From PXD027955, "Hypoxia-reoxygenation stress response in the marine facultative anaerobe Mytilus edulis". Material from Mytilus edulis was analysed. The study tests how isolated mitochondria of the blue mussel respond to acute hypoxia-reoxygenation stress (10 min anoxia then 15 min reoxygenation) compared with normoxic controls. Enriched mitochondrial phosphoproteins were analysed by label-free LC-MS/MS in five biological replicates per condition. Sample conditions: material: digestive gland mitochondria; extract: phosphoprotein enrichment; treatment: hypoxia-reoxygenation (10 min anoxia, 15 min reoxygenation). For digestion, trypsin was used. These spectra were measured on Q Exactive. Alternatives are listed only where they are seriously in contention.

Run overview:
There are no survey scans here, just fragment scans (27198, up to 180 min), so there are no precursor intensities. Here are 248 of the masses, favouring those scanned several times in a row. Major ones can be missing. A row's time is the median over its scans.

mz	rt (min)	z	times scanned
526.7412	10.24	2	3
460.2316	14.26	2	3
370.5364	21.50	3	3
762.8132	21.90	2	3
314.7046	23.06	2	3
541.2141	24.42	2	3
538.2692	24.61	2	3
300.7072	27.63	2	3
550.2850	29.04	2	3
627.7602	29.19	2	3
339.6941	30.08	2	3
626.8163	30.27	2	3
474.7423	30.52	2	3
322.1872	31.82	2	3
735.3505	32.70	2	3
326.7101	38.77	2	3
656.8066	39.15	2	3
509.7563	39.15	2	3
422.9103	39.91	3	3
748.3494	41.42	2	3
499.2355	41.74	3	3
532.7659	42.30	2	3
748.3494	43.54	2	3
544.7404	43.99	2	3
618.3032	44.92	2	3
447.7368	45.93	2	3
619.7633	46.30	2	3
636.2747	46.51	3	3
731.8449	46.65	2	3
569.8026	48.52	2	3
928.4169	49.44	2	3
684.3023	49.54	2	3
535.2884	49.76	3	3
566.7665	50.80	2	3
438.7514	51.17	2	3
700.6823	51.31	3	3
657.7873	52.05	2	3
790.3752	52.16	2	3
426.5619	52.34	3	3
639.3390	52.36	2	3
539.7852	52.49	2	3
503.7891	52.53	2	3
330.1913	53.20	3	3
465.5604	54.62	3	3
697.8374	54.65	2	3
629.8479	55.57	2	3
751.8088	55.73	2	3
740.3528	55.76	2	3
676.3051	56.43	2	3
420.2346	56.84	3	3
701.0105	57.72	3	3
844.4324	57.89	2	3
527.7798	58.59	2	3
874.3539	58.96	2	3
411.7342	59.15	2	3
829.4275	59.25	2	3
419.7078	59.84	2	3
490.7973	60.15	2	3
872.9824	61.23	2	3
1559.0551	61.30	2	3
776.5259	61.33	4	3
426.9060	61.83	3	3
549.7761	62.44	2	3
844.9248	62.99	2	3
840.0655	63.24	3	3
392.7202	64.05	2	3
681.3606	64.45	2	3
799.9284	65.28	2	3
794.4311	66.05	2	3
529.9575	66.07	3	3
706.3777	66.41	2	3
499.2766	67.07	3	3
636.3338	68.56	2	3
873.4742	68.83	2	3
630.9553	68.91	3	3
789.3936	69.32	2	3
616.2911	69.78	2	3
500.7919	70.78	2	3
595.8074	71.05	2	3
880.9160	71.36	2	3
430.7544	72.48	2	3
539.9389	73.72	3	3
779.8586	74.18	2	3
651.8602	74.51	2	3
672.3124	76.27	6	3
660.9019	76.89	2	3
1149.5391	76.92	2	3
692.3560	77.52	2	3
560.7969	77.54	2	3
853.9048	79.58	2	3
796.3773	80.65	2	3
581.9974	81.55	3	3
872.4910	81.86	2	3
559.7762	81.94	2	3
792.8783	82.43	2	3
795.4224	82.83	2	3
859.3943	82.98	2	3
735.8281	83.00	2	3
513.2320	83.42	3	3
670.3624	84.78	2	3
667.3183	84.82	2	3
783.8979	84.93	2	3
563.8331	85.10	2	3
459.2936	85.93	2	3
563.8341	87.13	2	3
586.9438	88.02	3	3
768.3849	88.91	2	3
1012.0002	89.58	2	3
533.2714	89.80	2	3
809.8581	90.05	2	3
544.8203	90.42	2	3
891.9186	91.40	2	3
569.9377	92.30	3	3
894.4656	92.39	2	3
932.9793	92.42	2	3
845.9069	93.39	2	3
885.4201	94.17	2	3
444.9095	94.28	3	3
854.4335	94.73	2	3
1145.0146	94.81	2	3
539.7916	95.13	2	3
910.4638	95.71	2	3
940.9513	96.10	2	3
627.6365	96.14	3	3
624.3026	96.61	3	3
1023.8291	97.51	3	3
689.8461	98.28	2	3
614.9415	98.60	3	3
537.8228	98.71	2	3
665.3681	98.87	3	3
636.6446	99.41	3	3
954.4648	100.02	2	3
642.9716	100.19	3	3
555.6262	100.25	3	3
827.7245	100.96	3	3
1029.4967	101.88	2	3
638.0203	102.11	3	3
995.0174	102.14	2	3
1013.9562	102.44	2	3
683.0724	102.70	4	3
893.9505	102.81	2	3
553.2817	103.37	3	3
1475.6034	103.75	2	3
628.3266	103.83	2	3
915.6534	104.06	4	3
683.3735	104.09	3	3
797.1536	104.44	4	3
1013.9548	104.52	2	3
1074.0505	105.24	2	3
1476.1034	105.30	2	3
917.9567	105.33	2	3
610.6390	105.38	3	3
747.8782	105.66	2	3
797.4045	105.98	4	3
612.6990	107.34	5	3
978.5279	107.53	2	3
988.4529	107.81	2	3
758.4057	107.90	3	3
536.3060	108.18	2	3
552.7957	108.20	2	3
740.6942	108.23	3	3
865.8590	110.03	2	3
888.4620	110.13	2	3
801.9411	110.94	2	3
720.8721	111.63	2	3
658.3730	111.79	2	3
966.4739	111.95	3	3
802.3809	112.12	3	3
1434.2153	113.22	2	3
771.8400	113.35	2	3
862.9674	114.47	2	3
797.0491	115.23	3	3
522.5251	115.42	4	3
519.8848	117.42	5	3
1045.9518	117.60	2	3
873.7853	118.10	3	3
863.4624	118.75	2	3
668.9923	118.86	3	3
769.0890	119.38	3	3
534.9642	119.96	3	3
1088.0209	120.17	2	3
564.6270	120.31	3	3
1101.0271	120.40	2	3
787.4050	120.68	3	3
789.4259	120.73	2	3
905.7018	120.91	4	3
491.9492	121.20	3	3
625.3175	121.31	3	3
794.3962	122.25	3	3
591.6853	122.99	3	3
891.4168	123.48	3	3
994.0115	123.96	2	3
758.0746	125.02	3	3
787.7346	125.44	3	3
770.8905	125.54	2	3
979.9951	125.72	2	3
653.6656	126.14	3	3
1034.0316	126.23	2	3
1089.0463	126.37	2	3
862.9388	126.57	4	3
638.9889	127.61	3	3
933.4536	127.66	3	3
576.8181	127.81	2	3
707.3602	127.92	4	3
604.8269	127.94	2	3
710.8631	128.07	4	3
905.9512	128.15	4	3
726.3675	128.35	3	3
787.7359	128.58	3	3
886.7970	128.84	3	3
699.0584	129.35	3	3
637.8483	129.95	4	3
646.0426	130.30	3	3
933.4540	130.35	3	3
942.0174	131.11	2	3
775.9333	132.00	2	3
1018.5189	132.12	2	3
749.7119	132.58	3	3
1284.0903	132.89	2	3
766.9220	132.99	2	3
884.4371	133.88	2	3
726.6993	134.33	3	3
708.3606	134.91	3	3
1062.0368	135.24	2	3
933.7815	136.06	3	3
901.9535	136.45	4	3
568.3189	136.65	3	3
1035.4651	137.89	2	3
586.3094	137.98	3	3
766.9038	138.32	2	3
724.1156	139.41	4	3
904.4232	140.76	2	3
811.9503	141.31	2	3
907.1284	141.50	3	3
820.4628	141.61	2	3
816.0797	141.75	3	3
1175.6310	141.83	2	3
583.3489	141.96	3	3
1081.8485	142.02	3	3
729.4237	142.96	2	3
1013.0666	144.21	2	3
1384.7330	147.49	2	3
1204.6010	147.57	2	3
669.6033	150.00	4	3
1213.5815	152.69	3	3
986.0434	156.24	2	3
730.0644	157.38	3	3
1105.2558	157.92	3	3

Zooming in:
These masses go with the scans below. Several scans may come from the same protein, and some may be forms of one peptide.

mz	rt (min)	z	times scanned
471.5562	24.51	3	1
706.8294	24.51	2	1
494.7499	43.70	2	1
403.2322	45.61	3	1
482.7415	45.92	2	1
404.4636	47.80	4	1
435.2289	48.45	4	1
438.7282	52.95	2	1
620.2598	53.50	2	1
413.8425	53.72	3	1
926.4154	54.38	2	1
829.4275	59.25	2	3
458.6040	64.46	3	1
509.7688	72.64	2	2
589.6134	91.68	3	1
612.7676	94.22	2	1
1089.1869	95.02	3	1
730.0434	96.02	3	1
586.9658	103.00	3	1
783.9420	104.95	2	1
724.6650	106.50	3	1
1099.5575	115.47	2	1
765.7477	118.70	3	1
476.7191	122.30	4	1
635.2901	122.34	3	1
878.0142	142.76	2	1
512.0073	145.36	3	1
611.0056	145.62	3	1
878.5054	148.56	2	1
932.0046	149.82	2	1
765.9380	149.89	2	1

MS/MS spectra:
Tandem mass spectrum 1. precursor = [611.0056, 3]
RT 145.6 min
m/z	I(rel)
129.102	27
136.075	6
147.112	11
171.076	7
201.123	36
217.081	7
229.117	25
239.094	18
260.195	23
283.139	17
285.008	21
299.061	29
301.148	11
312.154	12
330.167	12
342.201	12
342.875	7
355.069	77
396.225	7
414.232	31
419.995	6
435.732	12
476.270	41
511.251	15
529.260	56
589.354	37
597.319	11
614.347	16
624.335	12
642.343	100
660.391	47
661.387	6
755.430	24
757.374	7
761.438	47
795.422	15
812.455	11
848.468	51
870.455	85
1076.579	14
Interpretation: DGKIDIIDLSTALSELK
How sure: firm, 99%
Alternative assignments: none in contention
Peaks accounted for: y1 (147.112) | y2 (260.195) | y4 (476.270) | y5 (589.354) | y6 (660.391) | y7 (761.438) | y8 (848.468) | y10 (1076.579) | b3 (301.148) | b4 (414.232) | b5 (529.260) | b6 (642.343) | b7 (755.430) | b8 (870.455) | b8^2+ (435.732) | y1-H2O (129.102) | b3-H2O (283.139) | b4-H2O (396.225) | b5-H2O (511.251) | b6-H2O (624.335) | a6 (614.347) | internal-LS (201.123) | internal-SE (217.081) | internal-ID (229.117) | internal-LSE-H2O (312.154) | internal-LSE (330.167) | internal-IDI (342.201)

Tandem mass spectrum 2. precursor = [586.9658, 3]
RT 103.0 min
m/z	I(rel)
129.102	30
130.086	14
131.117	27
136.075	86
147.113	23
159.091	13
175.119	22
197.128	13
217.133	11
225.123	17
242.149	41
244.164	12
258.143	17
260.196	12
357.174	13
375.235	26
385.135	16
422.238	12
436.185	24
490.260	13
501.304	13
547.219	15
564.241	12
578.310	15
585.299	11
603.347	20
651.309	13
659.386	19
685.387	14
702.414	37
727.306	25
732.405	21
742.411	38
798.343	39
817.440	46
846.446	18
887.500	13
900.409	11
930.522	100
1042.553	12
Interpretation: not identified

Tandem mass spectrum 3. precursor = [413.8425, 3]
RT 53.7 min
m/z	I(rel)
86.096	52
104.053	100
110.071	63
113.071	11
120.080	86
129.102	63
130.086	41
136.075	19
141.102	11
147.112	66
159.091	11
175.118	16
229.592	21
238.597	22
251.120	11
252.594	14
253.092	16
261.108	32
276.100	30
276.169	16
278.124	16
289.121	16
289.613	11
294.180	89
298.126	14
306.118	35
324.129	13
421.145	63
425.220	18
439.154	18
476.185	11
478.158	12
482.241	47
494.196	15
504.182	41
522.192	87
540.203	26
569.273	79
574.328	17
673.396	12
Interpretation: EGHDTMSGMFK
How sure: firm, 99%
Alternative assignments: none in contention
Peaks accounted for: y1 (147.112) | y2 (294.180) | y3 (425.220) | y4 (482.241) | y5 (569.273) | b3 (324.129) | b4 (439.154) | b5 (540.203) | y1-H2O (129.102) | y1-NH3 (130.086) | y2-H2O (276.169) | b3-H2O (306.118) | b4-H2O (421.145) | b5-H2O (522.192) | internal-HD (253.092) | internal-MSG (276.100) | immonium M (104.053) | immonium H (110.071) | immonium F (120.080)

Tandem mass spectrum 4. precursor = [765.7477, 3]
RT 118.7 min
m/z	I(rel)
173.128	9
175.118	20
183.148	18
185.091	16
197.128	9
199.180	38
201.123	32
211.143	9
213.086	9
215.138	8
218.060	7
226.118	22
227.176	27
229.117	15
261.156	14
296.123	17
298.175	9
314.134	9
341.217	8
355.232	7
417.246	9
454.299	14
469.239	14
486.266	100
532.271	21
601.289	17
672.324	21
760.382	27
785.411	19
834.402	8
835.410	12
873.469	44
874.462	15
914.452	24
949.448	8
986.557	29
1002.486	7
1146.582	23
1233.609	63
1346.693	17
Interpretation: LLLNIQSVSPDTVEIADPQNK picked at isotope +1
How sure: good, 90%
Alternative assignments: none in contention
Peaks accounted for: y2 (261.156) | y4 (486.266) | y5 (601.289) | y6 (672.324) | y7 (785.411) | y8 (914.452) | b2 (227.176) | b4 (454.299) | y4-NH3 (469.239) | a2 (199.180) | internal-PDT-H2O (296.123) | internal-PDT (314.134) | internal-LLN (341.217)

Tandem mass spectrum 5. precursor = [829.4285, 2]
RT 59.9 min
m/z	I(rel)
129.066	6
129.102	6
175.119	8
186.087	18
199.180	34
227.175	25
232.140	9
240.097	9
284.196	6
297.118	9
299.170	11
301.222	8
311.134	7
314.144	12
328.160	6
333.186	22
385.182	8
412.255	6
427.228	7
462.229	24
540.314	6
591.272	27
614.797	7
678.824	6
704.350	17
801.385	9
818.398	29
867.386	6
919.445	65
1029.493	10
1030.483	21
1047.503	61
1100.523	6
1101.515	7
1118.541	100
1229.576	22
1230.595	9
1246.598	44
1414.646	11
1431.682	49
Interpretation: unassigned

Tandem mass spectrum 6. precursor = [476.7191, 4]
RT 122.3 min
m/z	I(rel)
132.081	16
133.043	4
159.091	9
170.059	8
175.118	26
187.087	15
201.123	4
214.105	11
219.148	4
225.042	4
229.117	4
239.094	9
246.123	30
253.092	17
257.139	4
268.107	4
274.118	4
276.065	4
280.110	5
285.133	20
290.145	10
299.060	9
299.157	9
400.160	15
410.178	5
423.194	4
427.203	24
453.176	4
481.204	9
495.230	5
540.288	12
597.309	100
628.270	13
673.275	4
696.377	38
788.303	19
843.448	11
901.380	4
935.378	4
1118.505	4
Interpretation: SWFHDIDC[Carbamidomethyl]FVGLHDR
How sure: firm, 99%
Alternative assignments: none in contention
Peaks accounted for: y1 (175.118) | y2 (290.145) | y3 (427.203) | y3^2+ (214.105) | y4 (540.288) | y5 (597.309) | y5^2+ (299.157) | y6 (696.377) | y7 (843.448) | y9 (1118.505) | y12^3+ (495.230) | b2 (274.118) | b5 (673.275) | b7 (901.380) | y3-NH3 (410.178) | a2 (246.123) | internal-DI-CO (201.123) | internal-DI (229.117) | internal-HD (253.092) | internal-FH-CO (257.139) | internal-DC[Carbamidomethyl] (276.065) | internal-FH (285.133) | internal-FHD (400.160) | internal-GLHD (423.194) | internal-HDID (481.204) | immonium C(cam) (133.043) | immonium W (159.091)

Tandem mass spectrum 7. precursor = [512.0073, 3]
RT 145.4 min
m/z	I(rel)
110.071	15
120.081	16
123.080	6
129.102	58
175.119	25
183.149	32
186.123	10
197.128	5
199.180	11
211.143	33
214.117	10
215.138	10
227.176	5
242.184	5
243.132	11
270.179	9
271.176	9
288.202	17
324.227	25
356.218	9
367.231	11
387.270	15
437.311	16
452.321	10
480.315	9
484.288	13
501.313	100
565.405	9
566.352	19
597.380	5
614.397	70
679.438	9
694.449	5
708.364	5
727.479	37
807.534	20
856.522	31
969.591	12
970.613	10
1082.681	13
Interpretation: IKPIILELLNVIR
How sure: firm, 98%
Alternative assignments: none in contention
Peaks accounted for: y1 (175.119) | y2 (288.202) | y3 (387.270) | y4 (501.313) | y5 (614.397) | y6 (727.479) | y7 (856.522) | y9 (1082.681) | b2 (242.184) | b4 (452.321) | b5 (565.405) | b7 (807.534) | y2-NH3 (271.176) | y4-NH3 (484.288) | internal-PI-CO (183.149) | internal-NV-CO (186.123) | internal-II-CO (199.180) | internal-PI (211.143) | internal-NV (214.117) | internal-LE-CO (215.138) | internal-II (227.176) | internal-LE (243.132) | internal-PII (324.227) | internal-ILE (356.218) | internal-PIIL (437.311) | internal-PIILE (566.352) | internal-PIILEL (679.438)

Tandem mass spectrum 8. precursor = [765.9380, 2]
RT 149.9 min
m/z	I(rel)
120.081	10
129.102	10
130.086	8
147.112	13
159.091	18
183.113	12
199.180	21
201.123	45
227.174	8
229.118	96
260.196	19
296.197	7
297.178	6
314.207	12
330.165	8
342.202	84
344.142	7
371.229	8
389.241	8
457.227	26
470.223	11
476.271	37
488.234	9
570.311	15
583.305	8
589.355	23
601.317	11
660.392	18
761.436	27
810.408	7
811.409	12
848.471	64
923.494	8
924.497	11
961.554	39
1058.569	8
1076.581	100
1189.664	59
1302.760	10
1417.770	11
Against scan 1, the neutral mass is about 300.13 Da lighter. Shared peaks include scan 1's y1, y2, y4, y5, y6, y7, y8 and y10. Moved by the same mass: scan 1's b6 to 342.202 (b3 here), b8 to 570.311 (b5 here).
Interpretation: IDIIDLSTALSELK
How sure: firm, 99%
Alternative assignments: none in contention
Peaks accounted for: y1 (147.112) | y2 (260.196) | y3 (389.241) | y4 (476.271) | y5 (589.355) | y6 (660.392) | y7 (761.436) | y8 (848.471) | y9 (961.554) | y10 (1076.581) | y11 (1189.664) | y12 (1302.760) | y13 (1417.770) | b2 (229.118) | b3 (342.202) | b5 (570.311) | y1-H2O (129.102) | y1-NH3 (130.086) | y3-H2O (371.229) | y10-H2O (1058.569) | b9-H2O (924.497) | a2 (201.123) | a3 (314.207) | internal-II-CO (199.180) | internal-II (227.174) | internal-LSE (330.165) | internal-DIID (457.227)

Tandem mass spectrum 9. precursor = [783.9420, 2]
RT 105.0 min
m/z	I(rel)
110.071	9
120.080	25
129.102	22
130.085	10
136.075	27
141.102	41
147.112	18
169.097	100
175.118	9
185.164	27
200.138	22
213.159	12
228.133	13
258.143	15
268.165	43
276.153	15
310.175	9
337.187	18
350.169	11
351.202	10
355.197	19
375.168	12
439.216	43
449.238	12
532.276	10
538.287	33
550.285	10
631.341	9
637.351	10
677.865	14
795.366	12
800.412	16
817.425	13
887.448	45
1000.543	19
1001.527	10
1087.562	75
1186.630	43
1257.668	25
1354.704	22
Interpretation: VLPAVSISYVVYEK
How sure: firm, 99%
Alternative assignments: none in contention
Peaks accounted for: y1 (147.112) | y2 (276.153) | y3 (439.216) | y4 (538.287) | y5 (637.351) | y6 (800.412) | y7 (887.448) | y8 (1000.543) | y9 (1087.562) | y10 (1186.630) | y11 (1257.668) | y12 (1354.704) | y12^2+ (677.865) | b2 (213.159) | y1-H2O (129.102) | y1-NH3 (130.085) | y2-H2O (258.143) | a2 (185.164) | internal-PA-CO (141.102) | internal-PA (169.097) | internal-PAV (268.165) | internal-SYV (350.169) | internal-PAVS (355.197) | internal-SYVV (449.238) | immonium Y (136.075)

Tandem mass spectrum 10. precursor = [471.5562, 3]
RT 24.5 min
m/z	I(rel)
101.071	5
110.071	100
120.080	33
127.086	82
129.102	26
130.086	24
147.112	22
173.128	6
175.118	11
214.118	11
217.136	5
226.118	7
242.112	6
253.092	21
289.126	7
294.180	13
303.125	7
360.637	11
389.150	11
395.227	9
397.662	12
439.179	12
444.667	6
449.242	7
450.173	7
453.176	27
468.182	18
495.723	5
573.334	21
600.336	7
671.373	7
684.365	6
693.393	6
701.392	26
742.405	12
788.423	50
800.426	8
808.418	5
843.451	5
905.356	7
Interpretation: HDTNHDGQITFK
How sure: firm, 99%
Alternative assignments: none in contention
Peaks accounted for: y1 (147.112) | y2 (294.180) | y3 (395.227) | y6 (693.393) | y7 (808.418) | b2 (253.092) | b4 (468.182) | b5^2+ (303.125) | b6^2+ (360.637) | b7^2+ (389.150) | b8^2+ (453.176) | y1-H2O (129.102) | y1-NH3 (130.086) | b4-H2O (450.173) | b8-NH3^2+ (444.667) | immonium Q (101.071) | immonium H (110.071) | immonium F (120.080)

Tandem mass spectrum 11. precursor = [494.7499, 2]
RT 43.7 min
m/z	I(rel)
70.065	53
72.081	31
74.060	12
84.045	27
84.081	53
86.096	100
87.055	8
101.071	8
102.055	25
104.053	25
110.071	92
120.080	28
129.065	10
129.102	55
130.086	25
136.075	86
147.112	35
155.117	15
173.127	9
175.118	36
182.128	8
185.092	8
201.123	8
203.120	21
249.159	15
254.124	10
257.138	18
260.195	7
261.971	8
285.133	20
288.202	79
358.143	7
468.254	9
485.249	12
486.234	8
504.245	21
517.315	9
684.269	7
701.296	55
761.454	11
Interpretation: HFTVPMEK
How sure: good, 90%
Alternative assignments: none in contention
Peaks accounted for: y1 (147.112) | y4 (504.245) | b2 (285.133) | b4 (485.249) | y1-H2O (129.102) | y1-NH3 (130.086) | a2 (257.138) | p-NH3^2+ (486.234) | internal-PME (358.143) | immonium P (70.065) | immonium V (72.081) | immonium T (74.060) | immonium E-H2O (84.045) | immonium K-NH3 (84.081) | immonium E (102.055) | immonium M (104.053) | immonium H (110.071) | immonium F (120.080)

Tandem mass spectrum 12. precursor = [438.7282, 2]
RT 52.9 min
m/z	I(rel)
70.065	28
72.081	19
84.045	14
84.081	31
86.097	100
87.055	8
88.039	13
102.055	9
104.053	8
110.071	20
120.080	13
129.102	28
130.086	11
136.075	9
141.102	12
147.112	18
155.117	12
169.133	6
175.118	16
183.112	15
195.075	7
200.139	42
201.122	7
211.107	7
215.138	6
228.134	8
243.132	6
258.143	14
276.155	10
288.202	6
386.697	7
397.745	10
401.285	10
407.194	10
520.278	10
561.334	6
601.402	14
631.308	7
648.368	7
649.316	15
Interpretation: NIELMEK
How sure: fair, 70%
Alternative assignments: LNEIMEK (speculative, 30%)
Another sequence also explains some of the peaks.
Peaks accounted for, assuming the first: y1 (147.112) | y2 (276.155) | y3 (407.194) | y4 (520.278) | y5 (649.316) | b2 (228.134) | y1-H2O (129.102) | y1-NH3 (130.086) | y2-H2O (258.143) | y5-H2O (631.308) | b2-NH3 (211.107) | a1 (87.055) | a2 (200.139) | internal-IE-CO (215.138) | internal-IE (243.132) | immonium E-H2O (84.045) | immonium K-NH3 (84.081) | immonium L/I (86.097) | immonium E (102.055) | immonium M (104.053)

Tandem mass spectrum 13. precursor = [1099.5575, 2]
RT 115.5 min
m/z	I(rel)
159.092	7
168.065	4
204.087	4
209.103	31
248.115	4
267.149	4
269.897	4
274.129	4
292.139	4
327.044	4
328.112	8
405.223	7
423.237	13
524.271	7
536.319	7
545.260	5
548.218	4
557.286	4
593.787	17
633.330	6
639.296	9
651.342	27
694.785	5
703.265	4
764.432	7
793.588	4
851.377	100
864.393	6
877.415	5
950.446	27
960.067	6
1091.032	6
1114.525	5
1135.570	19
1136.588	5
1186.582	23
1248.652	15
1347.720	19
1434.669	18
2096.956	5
Interpretation: HATIIDIGENAIVPDDFTEK
How sure: good, 90%
Alternative assignments: none in contention
Peaks accounted for: y4 (524.271) | y5 (639.296) | y7 (851.377) | y8 (950.446) | y13 (1434.669) | b2 (209.103) | b4 (423.237) | b5 (536.319) | b6 (651.342) | b7 (764.432) | b11 (1135.570) | b12 (1248.652) | b13 (1347.720) | b3-H2O (292.139) | b4-H2O (405.223) | b6-H2O (633.330) | p-NH3^2+ (1091.032) | internal-PDD (328.112)

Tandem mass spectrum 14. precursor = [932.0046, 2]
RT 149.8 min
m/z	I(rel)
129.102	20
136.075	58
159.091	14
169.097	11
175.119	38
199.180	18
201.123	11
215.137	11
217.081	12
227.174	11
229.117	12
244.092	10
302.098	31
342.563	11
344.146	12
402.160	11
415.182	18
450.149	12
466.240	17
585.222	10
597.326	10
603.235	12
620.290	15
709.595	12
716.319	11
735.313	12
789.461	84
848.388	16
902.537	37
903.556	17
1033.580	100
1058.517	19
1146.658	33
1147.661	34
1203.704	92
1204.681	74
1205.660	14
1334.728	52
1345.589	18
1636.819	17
Interpretation: ILDDAMGIMLPLIYQR picked at isotope +1
How sure: firm, 99%
Alternative assignments: none in contention
Peaks accounted for: y1 (175.119) | y3 (466.240) | y6 (789.461) | y7 (902.537) | y8 (1033.580) | y9 (1146.658) | y10 (1203.704) | y11 (1334.728) | b2 (227.174) | b7 (716.319) | a2 (199.180) | internal-LD-CO (201.123) | internal-LD (229.117) | internal-DDA (302.098) | internal-LDD (344.146) | internal-LDDA (415.182) | immonium Y (136.075) | y9 iso1 (1147.661)

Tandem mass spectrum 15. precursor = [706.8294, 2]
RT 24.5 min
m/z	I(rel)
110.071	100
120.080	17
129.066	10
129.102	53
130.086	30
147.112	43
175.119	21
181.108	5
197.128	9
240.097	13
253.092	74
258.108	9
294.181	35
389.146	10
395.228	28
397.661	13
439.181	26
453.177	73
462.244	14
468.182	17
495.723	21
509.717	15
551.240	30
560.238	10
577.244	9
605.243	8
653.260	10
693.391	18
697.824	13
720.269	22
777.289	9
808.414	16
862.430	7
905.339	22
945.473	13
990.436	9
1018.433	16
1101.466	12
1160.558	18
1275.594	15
Same neutral mass as scan 10, at another charge and at about the same time. The peaks in common include that scan's b4, b7^2+, b8^2+, y1, y2, y3, y6 and y7.
Interpretation: HDTNHDGQITFK
How sure: firm, 99%
Alternative assignments: none in contention
Peaks accounted for: y1 (147.112) | y2 (294.181) | y3 (395.228) | y6 (693.391) | y7 (808.414) | y8 (945.473) | y10 (1160.558) | y11 (1275.594) | b2 (253.092) | b4 (468.182) | b5 (605.243) | b6 (720.269) | b7 (777.289) | b7^2+ (389.146) | b8 (905.339) | b8^2+ (453.177) | b9 (1018.433) | b9^2+ (509.717) | b10^2+ (560.238) | y1-H2O (129.102) | y1-NH3 (130.086) | b10-H2O (1101.466) | b10-H2O^2+ (551.240) | a5 (577.244) | a9 (990.436) | p-H2O^2+ (697.824) | immonium H (110.071) | immonium F (120.080)

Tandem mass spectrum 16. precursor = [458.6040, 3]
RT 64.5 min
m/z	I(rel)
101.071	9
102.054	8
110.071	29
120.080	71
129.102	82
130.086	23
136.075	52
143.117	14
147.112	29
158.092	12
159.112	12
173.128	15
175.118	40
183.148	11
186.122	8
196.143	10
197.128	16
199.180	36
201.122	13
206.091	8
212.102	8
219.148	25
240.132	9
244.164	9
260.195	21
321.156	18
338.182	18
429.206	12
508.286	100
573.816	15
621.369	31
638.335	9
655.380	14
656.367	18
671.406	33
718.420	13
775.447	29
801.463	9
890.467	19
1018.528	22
Interpretation: IIKQDGPLGLYR picked at isotope +1
How sure: firm, 99%
Alternative assignments: none in contention
Peaks accounted for: y1 (175.118) | y2 (338.182) | y4 (508.286) | y5 (621.369) | y6 (718.420) | y7 (775.447) | y8 (890.467) | y9 (1018.528) | y10^2+ (573.816) | b6 (655.380) | y1-NH3 (158.092) | y2-NH3 (321.156) | a2 (199.180) | internal-KQDG (429.206) | immonium Q (101.071) | immonium Y (136.075)

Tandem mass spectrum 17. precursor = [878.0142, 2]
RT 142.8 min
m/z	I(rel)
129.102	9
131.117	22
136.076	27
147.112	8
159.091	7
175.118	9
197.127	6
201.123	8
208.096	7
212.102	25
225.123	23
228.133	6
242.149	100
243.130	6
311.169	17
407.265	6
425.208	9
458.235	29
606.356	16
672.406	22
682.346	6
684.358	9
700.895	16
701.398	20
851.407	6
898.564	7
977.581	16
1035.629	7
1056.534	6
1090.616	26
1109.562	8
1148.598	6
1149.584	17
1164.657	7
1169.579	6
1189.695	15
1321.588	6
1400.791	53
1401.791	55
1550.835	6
Interpretation: LQIPNVNGSLLAQFLK
How sure: good, 90%
Alternative assignments: none in contention
Peaks accounted for: y1 (147.112) | y3 (407.265) | y5 (606.356) | y10 (1090.616) | y11 (1189.695) | y13 (1400.791) | y13^2+ (700.895) | b2 (242.149) | y1-H2O (129.102) | b2-NH3 (225.123) | internal-PNV (311.169) | y13^2+ iso1 (701.398) | y13 iso1 (1401.791)

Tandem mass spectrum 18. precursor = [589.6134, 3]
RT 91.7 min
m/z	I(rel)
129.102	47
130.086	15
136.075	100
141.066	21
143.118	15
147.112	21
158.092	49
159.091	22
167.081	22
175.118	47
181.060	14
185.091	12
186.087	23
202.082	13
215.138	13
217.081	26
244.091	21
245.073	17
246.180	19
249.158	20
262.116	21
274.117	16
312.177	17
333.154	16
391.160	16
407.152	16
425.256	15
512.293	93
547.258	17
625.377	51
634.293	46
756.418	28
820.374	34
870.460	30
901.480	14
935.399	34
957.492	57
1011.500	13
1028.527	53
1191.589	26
Interpretation: NAFNEYASNMISLHR
How sure: firm, 99%
Alternative assignments: none in contention
Peaks accounted for: y1 (175.118) | y2 (312.177) | y3 (425.256) | y4 (512.293) | y5 (625.377) | y6 (756.418) | y7 (870.460) | y8 (957.492) | y9 (1028.527) | y10 (1191.589) | b2 (186.087) | b3 (333.154) | y9-NH3 (1011.500) | a2 (158.092) | internal-SN (202.082) | internal-NE (244.091) | internal-FN (262.116) | internal-FNE (391.160) | internal-NEY (407.152) | immonium Y (136.075)

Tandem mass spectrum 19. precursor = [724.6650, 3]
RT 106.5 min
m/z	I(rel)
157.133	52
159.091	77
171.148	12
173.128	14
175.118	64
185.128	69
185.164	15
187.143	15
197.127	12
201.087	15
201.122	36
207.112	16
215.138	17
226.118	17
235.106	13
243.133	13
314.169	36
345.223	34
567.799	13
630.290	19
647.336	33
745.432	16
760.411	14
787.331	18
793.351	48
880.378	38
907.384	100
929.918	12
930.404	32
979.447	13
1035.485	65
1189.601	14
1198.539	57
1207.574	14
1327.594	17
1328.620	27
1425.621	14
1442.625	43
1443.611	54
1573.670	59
Interpretation: LAEVWMDEYKNYYYER
How sure: firm, 99%
Alternative assignments: none in contention
Peaks accounted for: y1 (175.118) | y4 (630.290) | y5 (793.351) | y6 (907.384) | y7 (1035.485) | y8 (1198.539) | y9 (1327.594) | y10 (1442.625) | y11 (1573.670) | y11^2+ (787.331) | y12^2+ (880.378) | y13^2+ (929.918) | b2 (185.128) | b3 (314.169) | y10-NH3 (1425.621) | a2 (157.133) | internal-AE (201.087) | immonium W (159.091)

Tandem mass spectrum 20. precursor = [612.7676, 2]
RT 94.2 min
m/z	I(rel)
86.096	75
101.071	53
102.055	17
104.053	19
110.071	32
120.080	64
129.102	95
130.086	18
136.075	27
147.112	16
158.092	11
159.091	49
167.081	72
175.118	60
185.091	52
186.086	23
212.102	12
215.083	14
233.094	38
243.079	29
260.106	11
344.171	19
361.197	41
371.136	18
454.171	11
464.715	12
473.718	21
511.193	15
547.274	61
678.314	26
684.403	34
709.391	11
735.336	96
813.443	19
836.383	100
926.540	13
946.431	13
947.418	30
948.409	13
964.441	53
Interpretation: EMQTGMWWR
How sure: firm, 99%
Alternative assignments: none in contention
Peaks accounted for: y1 (175.118) | y2 (361.197) | y3 (547.274) | y4 (678.314) | y5 (735.336) | y6 (836.383) | y7 (964.441) | y1-NH3 (158.092) | y2-NH3 (344.171) | y7-H2O (946.431) | y7-NH3 (947.418) | y7-H2O^2+ (473.718) | b2-H2O (243.079) | b3-H2O (371.136) | a1 (102.055) | a2 (233.094) | internal-MQ (260.106) | immonium Q (101.071) | immonium M (104.053) | immonium W (159.091)

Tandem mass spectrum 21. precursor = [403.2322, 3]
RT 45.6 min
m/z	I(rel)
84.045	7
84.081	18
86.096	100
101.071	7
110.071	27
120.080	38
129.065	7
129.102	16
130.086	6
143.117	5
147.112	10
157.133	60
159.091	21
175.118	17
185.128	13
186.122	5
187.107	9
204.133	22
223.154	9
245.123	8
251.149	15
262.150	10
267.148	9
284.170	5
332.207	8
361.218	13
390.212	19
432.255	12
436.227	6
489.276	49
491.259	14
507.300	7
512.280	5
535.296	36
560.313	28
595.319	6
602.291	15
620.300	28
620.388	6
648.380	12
Interpretation: HLVAGGIAGAVSR
How sure: good, 90%
Alternative assignments: none in contention
Peaks accounted for: y1 (175.118) | y2 (262.150) | y3 (361.218) | y4 (432.255) | y5 (489.276) | y6 (560.313) | b2 (251.149) | b6 (535.296) | b7 (648.380) | y2-NH3 (245.123) | b3-H2O (332.207) | a2 (223.154) | a6 (507.300) | a7 (620.388) | internal-AG-CO (101.071) | internal-AG (129.065) | internal-IA-CO (157.133) | internal-IA (185.128) | internal-VS (187.107) | immonium L/I (86.096) | immonium H (110.071)

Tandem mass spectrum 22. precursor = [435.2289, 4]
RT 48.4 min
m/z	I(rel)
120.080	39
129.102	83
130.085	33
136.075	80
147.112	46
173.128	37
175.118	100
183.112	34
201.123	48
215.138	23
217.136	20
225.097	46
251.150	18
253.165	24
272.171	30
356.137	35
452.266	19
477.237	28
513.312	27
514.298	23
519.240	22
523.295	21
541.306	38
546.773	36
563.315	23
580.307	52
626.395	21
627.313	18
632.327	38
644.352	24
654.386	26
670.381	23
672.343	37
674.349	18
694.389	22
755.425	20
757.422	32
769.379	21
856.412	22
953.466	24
Interpretation: MIRPSSIPSHIEQDK
How sure: firm, 99%
Alternative assignments: none in contention
Peaks accounted for: y1 (147.112) | y4 (519.240) | y5 (632.327) | y6 (769.379) | y7 (856.412) | y8 (953.466) | y8^2+ (477.237) | b3^2+ (201.123) | b6 (672.343) | y1-H2O (129.102) | y1-NH3 (130.085) | a2 (217.136) | a6 (644.352)

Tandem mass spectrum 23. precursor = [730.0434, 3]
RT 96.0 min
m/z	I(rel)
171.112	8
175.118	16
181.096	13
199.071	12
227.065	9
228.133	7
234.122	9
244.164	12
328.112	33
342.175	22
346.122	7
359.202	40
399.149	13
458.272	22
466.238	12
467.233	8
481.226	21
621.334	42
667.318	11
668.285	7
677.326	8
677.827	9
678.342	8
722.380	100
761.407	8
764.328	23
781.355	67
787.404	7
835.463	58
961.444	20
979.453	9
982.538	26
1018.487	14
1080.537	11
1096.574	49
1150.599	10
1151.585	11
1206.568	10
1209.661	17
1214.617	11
Interpretation: LGSHASNNPTLNFLTYVPSR
How sure: firm, 99%
Alternative assignments: none in contention
Peaks accounted for: y1 (175.118) | y3 (359.202) | y4 (458.272) | y5 (621.334) | y6 (722.380) | y7 (835.463) | y8 (982.538) | y9 (1096.574) | y10 (1209.661) | y13^2+ (761.407) | b2 (171.112) | b5 (466.238) | b7 (667.318) | b8 (781.355) | b10 (979.453) | b12 (1206.568) | b13^2+ (677.326) | y3-NH3 (342.175) | b8-NH3 (764.328) | b10-H2O (961.444) | b10-H2O^2+ (481.226) | internal-LN (228.133) | b13^2+ iso1 (677.827)

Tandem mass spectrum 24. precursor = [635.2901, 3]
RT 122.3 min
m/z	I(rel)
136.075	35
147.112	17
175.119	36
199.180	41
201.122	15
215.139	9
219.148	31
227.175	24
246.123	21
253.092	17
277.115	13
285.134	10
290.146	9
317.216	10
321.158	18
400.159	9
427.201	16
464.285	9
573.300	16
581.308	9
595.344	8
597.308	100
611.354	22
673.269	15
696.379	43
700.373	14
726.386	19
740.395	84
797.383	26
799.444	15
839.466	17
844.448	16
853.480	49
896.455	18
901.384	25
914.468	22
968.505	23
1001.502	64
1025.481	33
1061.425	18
Same neutral mass as scan 6, in a different charge state and at about the same time. Shared peaks include that scan's b5, b7, y1, y2, y3, y5 and y6.
Interpretation: SWFHDIDC[Carbamidomethyl]FVGLHDR
How sure: firm, 99%
Alternative assignments: none in contention
Peaks accounted for: y1 (175.119) | y2 (290.146) | y3 (427.201) | y5 (597.308) | y6 (696.379) | b5 (673.269) | b7 (901.384) | b8 (1061.425) | a2 (246.123) | internal-FHD (400.159)

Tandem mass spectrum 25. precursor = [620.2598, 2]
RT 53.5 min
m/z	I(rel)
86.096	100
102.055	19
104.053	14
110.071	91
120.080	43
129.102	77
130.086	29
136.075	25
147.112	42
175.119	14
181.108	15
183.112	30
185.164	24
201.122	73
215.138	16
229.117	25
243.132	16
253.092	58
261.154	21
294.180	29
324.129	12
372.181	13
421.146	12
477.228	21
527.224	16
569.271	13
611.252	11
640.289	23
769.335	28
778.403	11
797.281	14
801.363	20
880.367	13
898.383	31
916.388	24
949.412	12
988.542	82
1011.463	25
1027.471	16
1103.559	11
The same neutral mass as scan 3, in a different charge state and at about the same time. Shared peaks include scan 3's b3, y1, y2 and y5.
Interpretation: EGHDTMSGMFK
How sure: firm, 99%
Alternative assignments: none in contention
Peaks accounted for: y1 (147.112) | y2 (294.180) | y5 (569.271) | y7 (801.363) | y8 (916.388) | y9^2+ (527.224) | b3 (324.129) | y1-H2O (129.102) | y1-NH3 (130.086) | y8-H2O (898.383) | b4-H2O (421.146) | b8-H2O (797.281) | a1 (102.055) | p-H2O^2+ (611.252) | immonium M (104.053) | immonium H (110.071) | immonium F (120.080)
Probable co-eluting peptide: EVLEEYSENK [z=2] - b2 (229.117) | y2 (261.154) | y4 (477.228) | y5 (640.289) | y6 (769.335) | y8 (1011.463)

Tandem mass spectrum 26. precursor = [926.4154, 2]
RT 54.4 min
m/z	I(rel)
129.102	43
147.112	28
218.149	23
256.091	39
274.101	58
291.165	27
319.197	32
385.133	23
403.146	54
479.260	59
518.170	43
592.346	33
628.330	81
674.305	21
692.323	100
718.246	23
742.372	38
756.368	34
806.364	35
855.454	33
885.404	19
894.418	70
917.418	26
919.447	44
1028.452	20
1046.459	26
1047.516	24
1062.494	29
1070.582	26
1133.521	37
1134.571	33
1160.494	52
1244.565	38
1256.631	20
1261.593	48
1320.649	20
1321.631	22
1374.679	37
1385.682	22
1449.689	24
Interpretation: [Acetyl]-SSGEEDASKLNPM[Oxidation]ETAK
How sure: firm, 99%
Alternative assignments: none in contention
Peaks accounted for: y1 (147.112) | y2 (218.149) | y3 (319.197) | y6 (692.323) | y7 (806.364) | y8 (919.447) | y10 (1134.571) | y12 (1320.649) | y13 (1449.689) | b3 (274.101) | b4 (403.146) | b7 (718.246) | b10 (1046.459) | b11 (1160.494) | y1-H2O (129.102) | y6-CH4SO (628.330) | y6-H2O (674.305) | y7-CH4SO (742.372) | y8-CH4SO (855.454) | y10-CH4SO (1070.582) | y13-CH4SO (1385.682) | b3-H2O (256.091) | b4-H2O (385.133) | b10-H2O (1028.452) | p-CH4SO^2+ (894.418) | p-H2O^2+ (917.418)

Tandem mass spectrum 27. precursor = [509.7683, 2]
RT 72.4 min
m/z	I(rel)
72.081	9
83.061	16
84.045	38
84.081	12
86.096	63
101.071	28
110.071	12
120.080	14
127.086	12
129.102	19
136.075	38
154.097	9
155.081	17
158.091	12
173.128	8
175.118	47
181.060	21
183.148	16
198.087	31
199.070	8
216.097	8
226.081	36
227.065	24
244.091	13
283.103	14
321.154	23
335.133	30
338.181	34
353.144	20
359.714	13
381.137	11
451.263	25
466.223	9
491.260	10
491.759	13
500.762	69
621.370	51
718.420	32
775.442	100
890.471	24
Interpretation: QDGPLGLYR
How sure: firm, 99%
Alternative assignments: none in contention
Peaks accounted for: y1 (175.118) | y2 (338.181) | y3 (451.263) | y5 (621.370) | y6 (718.420) | y6^2+ (359.714) | y7 (775.442) | y8 (890.471) | b2 (244.091) | y1-NH3 (158.091) | y2-NH3 (321.154) | y4-NH3 (491.260) | b2-H2O (226.081) | b2-NH3 (227.065) | b3-H2O (283.103) | b4-NH3 (381.137) | a1 (101.071) | a2 (216.097) | p-H2O^2+ (500.762) | internal-GP-CO (127.086) | internal-GP (155.081) | immonium Q-NH3 (84.045) | immonium L/I (86.096) | immonium Y (136.075)

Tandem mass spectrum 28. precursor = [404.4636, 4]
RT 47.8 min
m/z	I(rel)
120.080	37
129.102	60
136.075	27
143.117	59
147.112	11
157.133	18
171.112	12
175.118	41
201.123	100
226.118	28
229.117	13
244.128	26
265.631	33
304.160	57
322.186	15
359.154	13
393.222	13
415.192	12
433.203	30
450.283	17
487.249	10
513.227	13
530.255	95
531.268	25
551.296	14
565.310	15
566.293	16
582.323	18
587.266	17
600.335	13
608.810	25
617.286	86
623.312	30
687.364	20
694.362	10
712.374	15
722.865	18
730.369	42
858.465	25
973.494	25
Interpretation: AVDIDKDKLSPEER
How sure: firm, 99%
Alternative assignments: none in contention
Peaks accounted for: y1 (175.118) | y2 (304.160) | y3 (433.203) | y4 (530.255) | y4^2+ (265.631) | y5 (617.286) | y6 (730.369) | y7 (858.465) | y8 (973.494) | y8^2+ (487.249) | y9^2+ (551.296) | y10^2+ (608.810) | y12^2+ (722.865) | b2 (171.112) | y3-H2O (415.192) | y4-NH3 (513.227) | a2 (143.117) | internal-LS (201.123) | internal-DI (229.117) | internal-DK (244.128) | internal-DKD (359.154)

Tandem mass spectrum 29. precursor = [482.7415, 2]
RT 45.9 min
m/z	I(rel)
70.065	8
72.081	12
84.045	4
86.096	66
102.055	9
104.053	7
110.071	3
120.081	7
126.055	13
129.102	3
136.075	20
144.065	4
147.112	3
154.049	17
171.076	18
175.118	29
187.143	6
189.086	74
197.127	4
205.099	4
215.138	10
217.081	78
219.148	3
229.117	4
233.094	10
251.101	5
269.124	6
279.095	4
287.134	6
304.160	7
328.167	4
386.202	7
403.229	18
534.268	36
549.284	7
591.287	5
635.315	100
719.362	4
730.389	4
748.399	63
Interpretation: SEITMVER
How sure: firm, 99%
Alternative assignments: none in contention
Peaks accounted for: y1 (175.118) | y2 (304.160) | y3 (403.229) | y4 (534.268) | y5 (635.315) | y6 (748.399) | b2 (217.081) | y2-NH3 (287.134) | y3-NH3 (386.202) | y6-H2O (730.389) | a2 (189.086) | internal-IT-CO (187.143) | internal-IT-H2O (197.127) | internal-TM-CO (205.099) | internal-IT (215.138) | internal-VE (229.117) | internal-TM (233.094) | immonium V (72.081) | immonium E-H2O (84.045) | immonium L/I (86.096) | immonium E (102.055) | immonium M (104.053)

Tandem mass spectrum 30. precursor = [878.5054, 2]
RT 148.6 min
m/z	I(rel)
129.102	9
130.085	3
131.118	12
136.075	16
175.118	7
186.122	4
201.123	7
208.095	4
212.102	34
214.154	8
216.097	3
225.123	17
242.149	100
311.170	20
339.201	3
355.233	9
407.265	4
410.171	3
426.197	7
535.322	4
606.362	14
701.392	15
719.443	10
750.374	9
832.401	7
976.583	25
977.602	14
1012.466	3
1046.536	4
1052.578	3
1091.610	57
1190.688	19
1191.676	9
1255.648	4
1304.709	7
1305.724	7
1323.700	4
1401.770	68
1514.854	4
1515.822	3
Compared with scan 17, the neutral mass is about 0.98 Da heavier. The peaks in common include that scan's b2, y3 and y5. Shifted by that mass, divided by the ion's charge: that scan's y10 to 1091.610, y13 to 1401.770, y13^2+ to 701.392.
Interpretation: LQIPNVN[Deamidated]GSLLAQFLK
How sure: firm, 99%
Alternative assignments: none in contention
Peaks accounted for: y3 (407.265) | y4 (535.322) | y5 (606.362) | y6 (719.443) | y9 (976.583) | y10 (1091.610) | y12 (1304.709) | y13 (1401.770) | y13^2+ (701.392) | y14 (1514.854) | b2 (242.149) | b3 (355.233) | y1-H2O (129.102) | y1-NH3 (130.085) | b2-NH3 (225.123) | a2 (214.154) | internal-SL (201.123) | internal-PN (212.102) | internal-PNV (311.170) | internal-QIP (339.201) | internal-PNVN[Deamidated] (426.197) | y12 iso1 (1305.724)

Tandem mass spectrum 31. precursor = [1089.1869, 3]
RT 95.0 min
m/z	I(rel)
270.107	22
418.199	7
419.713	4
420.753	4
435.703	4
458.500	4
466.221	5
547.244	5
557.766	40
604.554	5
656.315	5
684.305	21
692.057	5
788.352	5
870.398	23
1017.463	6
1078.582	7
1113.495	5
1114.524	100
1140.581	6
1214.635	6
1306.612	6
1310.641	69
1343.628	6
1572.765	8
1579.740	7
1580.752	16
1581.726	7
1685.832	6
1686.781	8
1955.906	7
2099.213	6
Interpretation: N[Deamidated]VLTQSWQEKEVENPGDPVPFSVHEQDR
How sure: tentative, 45%
Alternative assignments: NVLTQ[Deamidated]SWQEKEVENPGDPVPFSVHEQDR (speculative, 10%); NVLTQSWQEKEVENPGDPVPFSVHEQDR picked at isotope +1 (speculative, 10%); NVLTQSWQ[Deamidated]EKEVENPGDPVPFSVHEQDR (speculative, 10%); something else (speculative, 25%)
Peaks accounted for, assuming the first: y3 (418.199) | y4 (547.244) | y5 (684.305) | y7 (870.398) | y7^2+ (435.703) | y8 (1017.463) | y9 (1114.524) | y9^2+ (557.766) | y11 (1310.641) | y14 (1579.740) | b13 (1572.765) | b14 (1686.781) | b17 (1955.906) | internal-PGD (270.107)

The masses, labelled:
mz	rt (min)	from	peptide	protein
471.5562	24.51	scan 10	HDTNHDGQITFK	SLC25A23S (A0A8S3RCR9)
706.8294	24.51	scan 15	HDTNHDGQITFK	SLC25A23S (A0A8S3RCR9)
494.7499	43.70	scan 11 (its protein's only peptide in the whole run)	HFTVPMEK	NADH dehydrogenase [ubiquinone] 1 beta subcomplex subunit 5, mitochondrial (A0A8S3UKI9) (rests on one peptide)
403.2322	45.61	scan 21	HLVAGGIAGAVSR	SLC25A23S (A0A8S3RCR9)
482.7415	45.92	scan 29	SEITMVER	SLC25A23S (A0A8S3RCR9)
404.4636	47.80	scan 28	AVDIDKDKLSPEER	Polypeptide N-acetylgalactosaminyltransferase (A0A8S3RZH6)
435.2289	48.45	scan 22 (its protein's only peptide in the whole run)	MIRPSSIPSHIEQDK	SLC6A4 (A0A8S3T267) (rests on one peptide)
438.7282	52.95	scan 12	NIELMEK (uncertain)	Polypeptide N-acetylgalactosaminyltransferase (A0A8S3RZH6), if the peptide is right
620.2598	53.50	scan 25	EGHDTMSGMFK	SLC25A23S (A0A8S3RCR9)
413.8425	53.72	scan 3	EGHDTMSGMFK	SLC25A23S (A0A8S3RCR9)
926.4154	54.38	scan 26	[Acetyl]-SSGEEDASKLNPM[Oxidation]ETAK	SLC25A23S (A0A8S3RCR9)
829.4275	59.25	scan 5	unknown	-
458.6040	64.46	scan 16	IIKQDGPLGLYR picked at isotope +1	SLC25A23S (A0A8S3RCR9)
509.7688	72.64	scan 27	QDGPLGLYR	SLC25A23S (A0A8S3RCR9)
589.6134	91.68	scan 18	NAFNEYASNMISLHR	Polypeptide N-acetylgalactosaminyltransferase (A0A8S3RZH6)
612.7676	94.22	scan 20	EMQTGMWWR	SLC25A23S (A0A8S3RCR9)
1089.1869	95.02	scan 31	N[Deamidated]VLTQSWQEKEVENPGDPVPFSVHEQDR (only a guess)	IPO7 (A0A8S3PUA7), if the peptide is right
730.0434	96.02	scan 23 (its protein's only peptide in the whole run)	LGSHASNNPTLNFLTYVPSR	PIGS (A0A8S3TZB0) (rests on one peptide)
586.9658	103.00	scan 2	unknown	-
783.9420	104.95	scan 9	VLPAVSISYVVYEK	SLC25A23S (A0A8S3RCR9)
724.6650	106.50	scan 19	LAEVWMDEYKNYYYER	Polypeptide N-acetylgalactosaminyltransferase (A0A8S3RZH6)
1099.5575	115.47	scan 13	HATIIDIGENAIVPDDFTEK	SLC25A23S (A0A8S3RCR9)
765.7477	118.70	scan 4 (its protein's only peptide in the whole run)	LLLNIQSVSPDTVEIADPQNK picked at isotope +1	PIGS (A0A8S3TZB0) (rests on one peptide)
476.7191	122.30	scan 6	SWFHDIDC[Carbamidomethyl]FVGLHDR	IPO7 (A0A8S3PUA7)
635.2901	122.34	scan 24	SWFHDIDC[Carbamidomethyl]FVGLHDR	IPO7 (A0A8S3PUA7)
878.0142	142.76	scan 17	LQIPNVNGSLLAQFLK	IPO7 (A0A8S3PUA7)
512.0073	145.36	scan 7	IKPIILELLNVIR	IPO7 (A0A8S3PUA7)
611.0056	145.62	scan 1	DGKIDIIDLSTALSELK	SLC25A23S (A0A8S3RCR9)
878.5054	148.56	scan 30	LQIPNVN[Deamidated]GSLLAQFLK	IPO7 (A0A8S3PUA7)
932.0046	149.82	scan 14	ILDDAMGIMLPLIYQR picked at isotope +1	IPO7 (A0A8S3PUA7)
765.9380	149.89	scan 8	IDIIDLSTALSELK	SLC25A23S (A0A8S3RCR9)

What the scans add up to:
- Scans 1, 3, 8, 9, 10, 13, 15, 16, 20, 21, 25, 26, 27 and 29: 12 peptides of SLC25A23S (MEDL_18831, A0A8S3RCR9). These scans cover residues 2-18, 31-47, 62-73, 165-206, 281-288, 413-423, 425-436 and 445-458 of its 468 residues.
- Scans 4 and 23: 2 peptides of PIGS (MEDL_46755, A0A8S3TZB0). These scans cover residues 308-327 and 390-410 of its 548 residues.
- Scans 6, 7, 14, 17, 24 and 30: 4 peptides of IPO7 (MEDL_3039, A0A8S3PUA7). These scans cover residues 170-185, 540-552 and 802-832 of its 1035 residues. Scan 31 may belong here too.
- Scans 18, 19 and 28: 3 peptides of Polypeptide N-acetylgalactosaminyltransferase (MEDL_27625, A0A8S3RZH6). These scans cover residues 144-157, 167-181 and 795-810 of its 978 residues. Scan 12 may belong here too.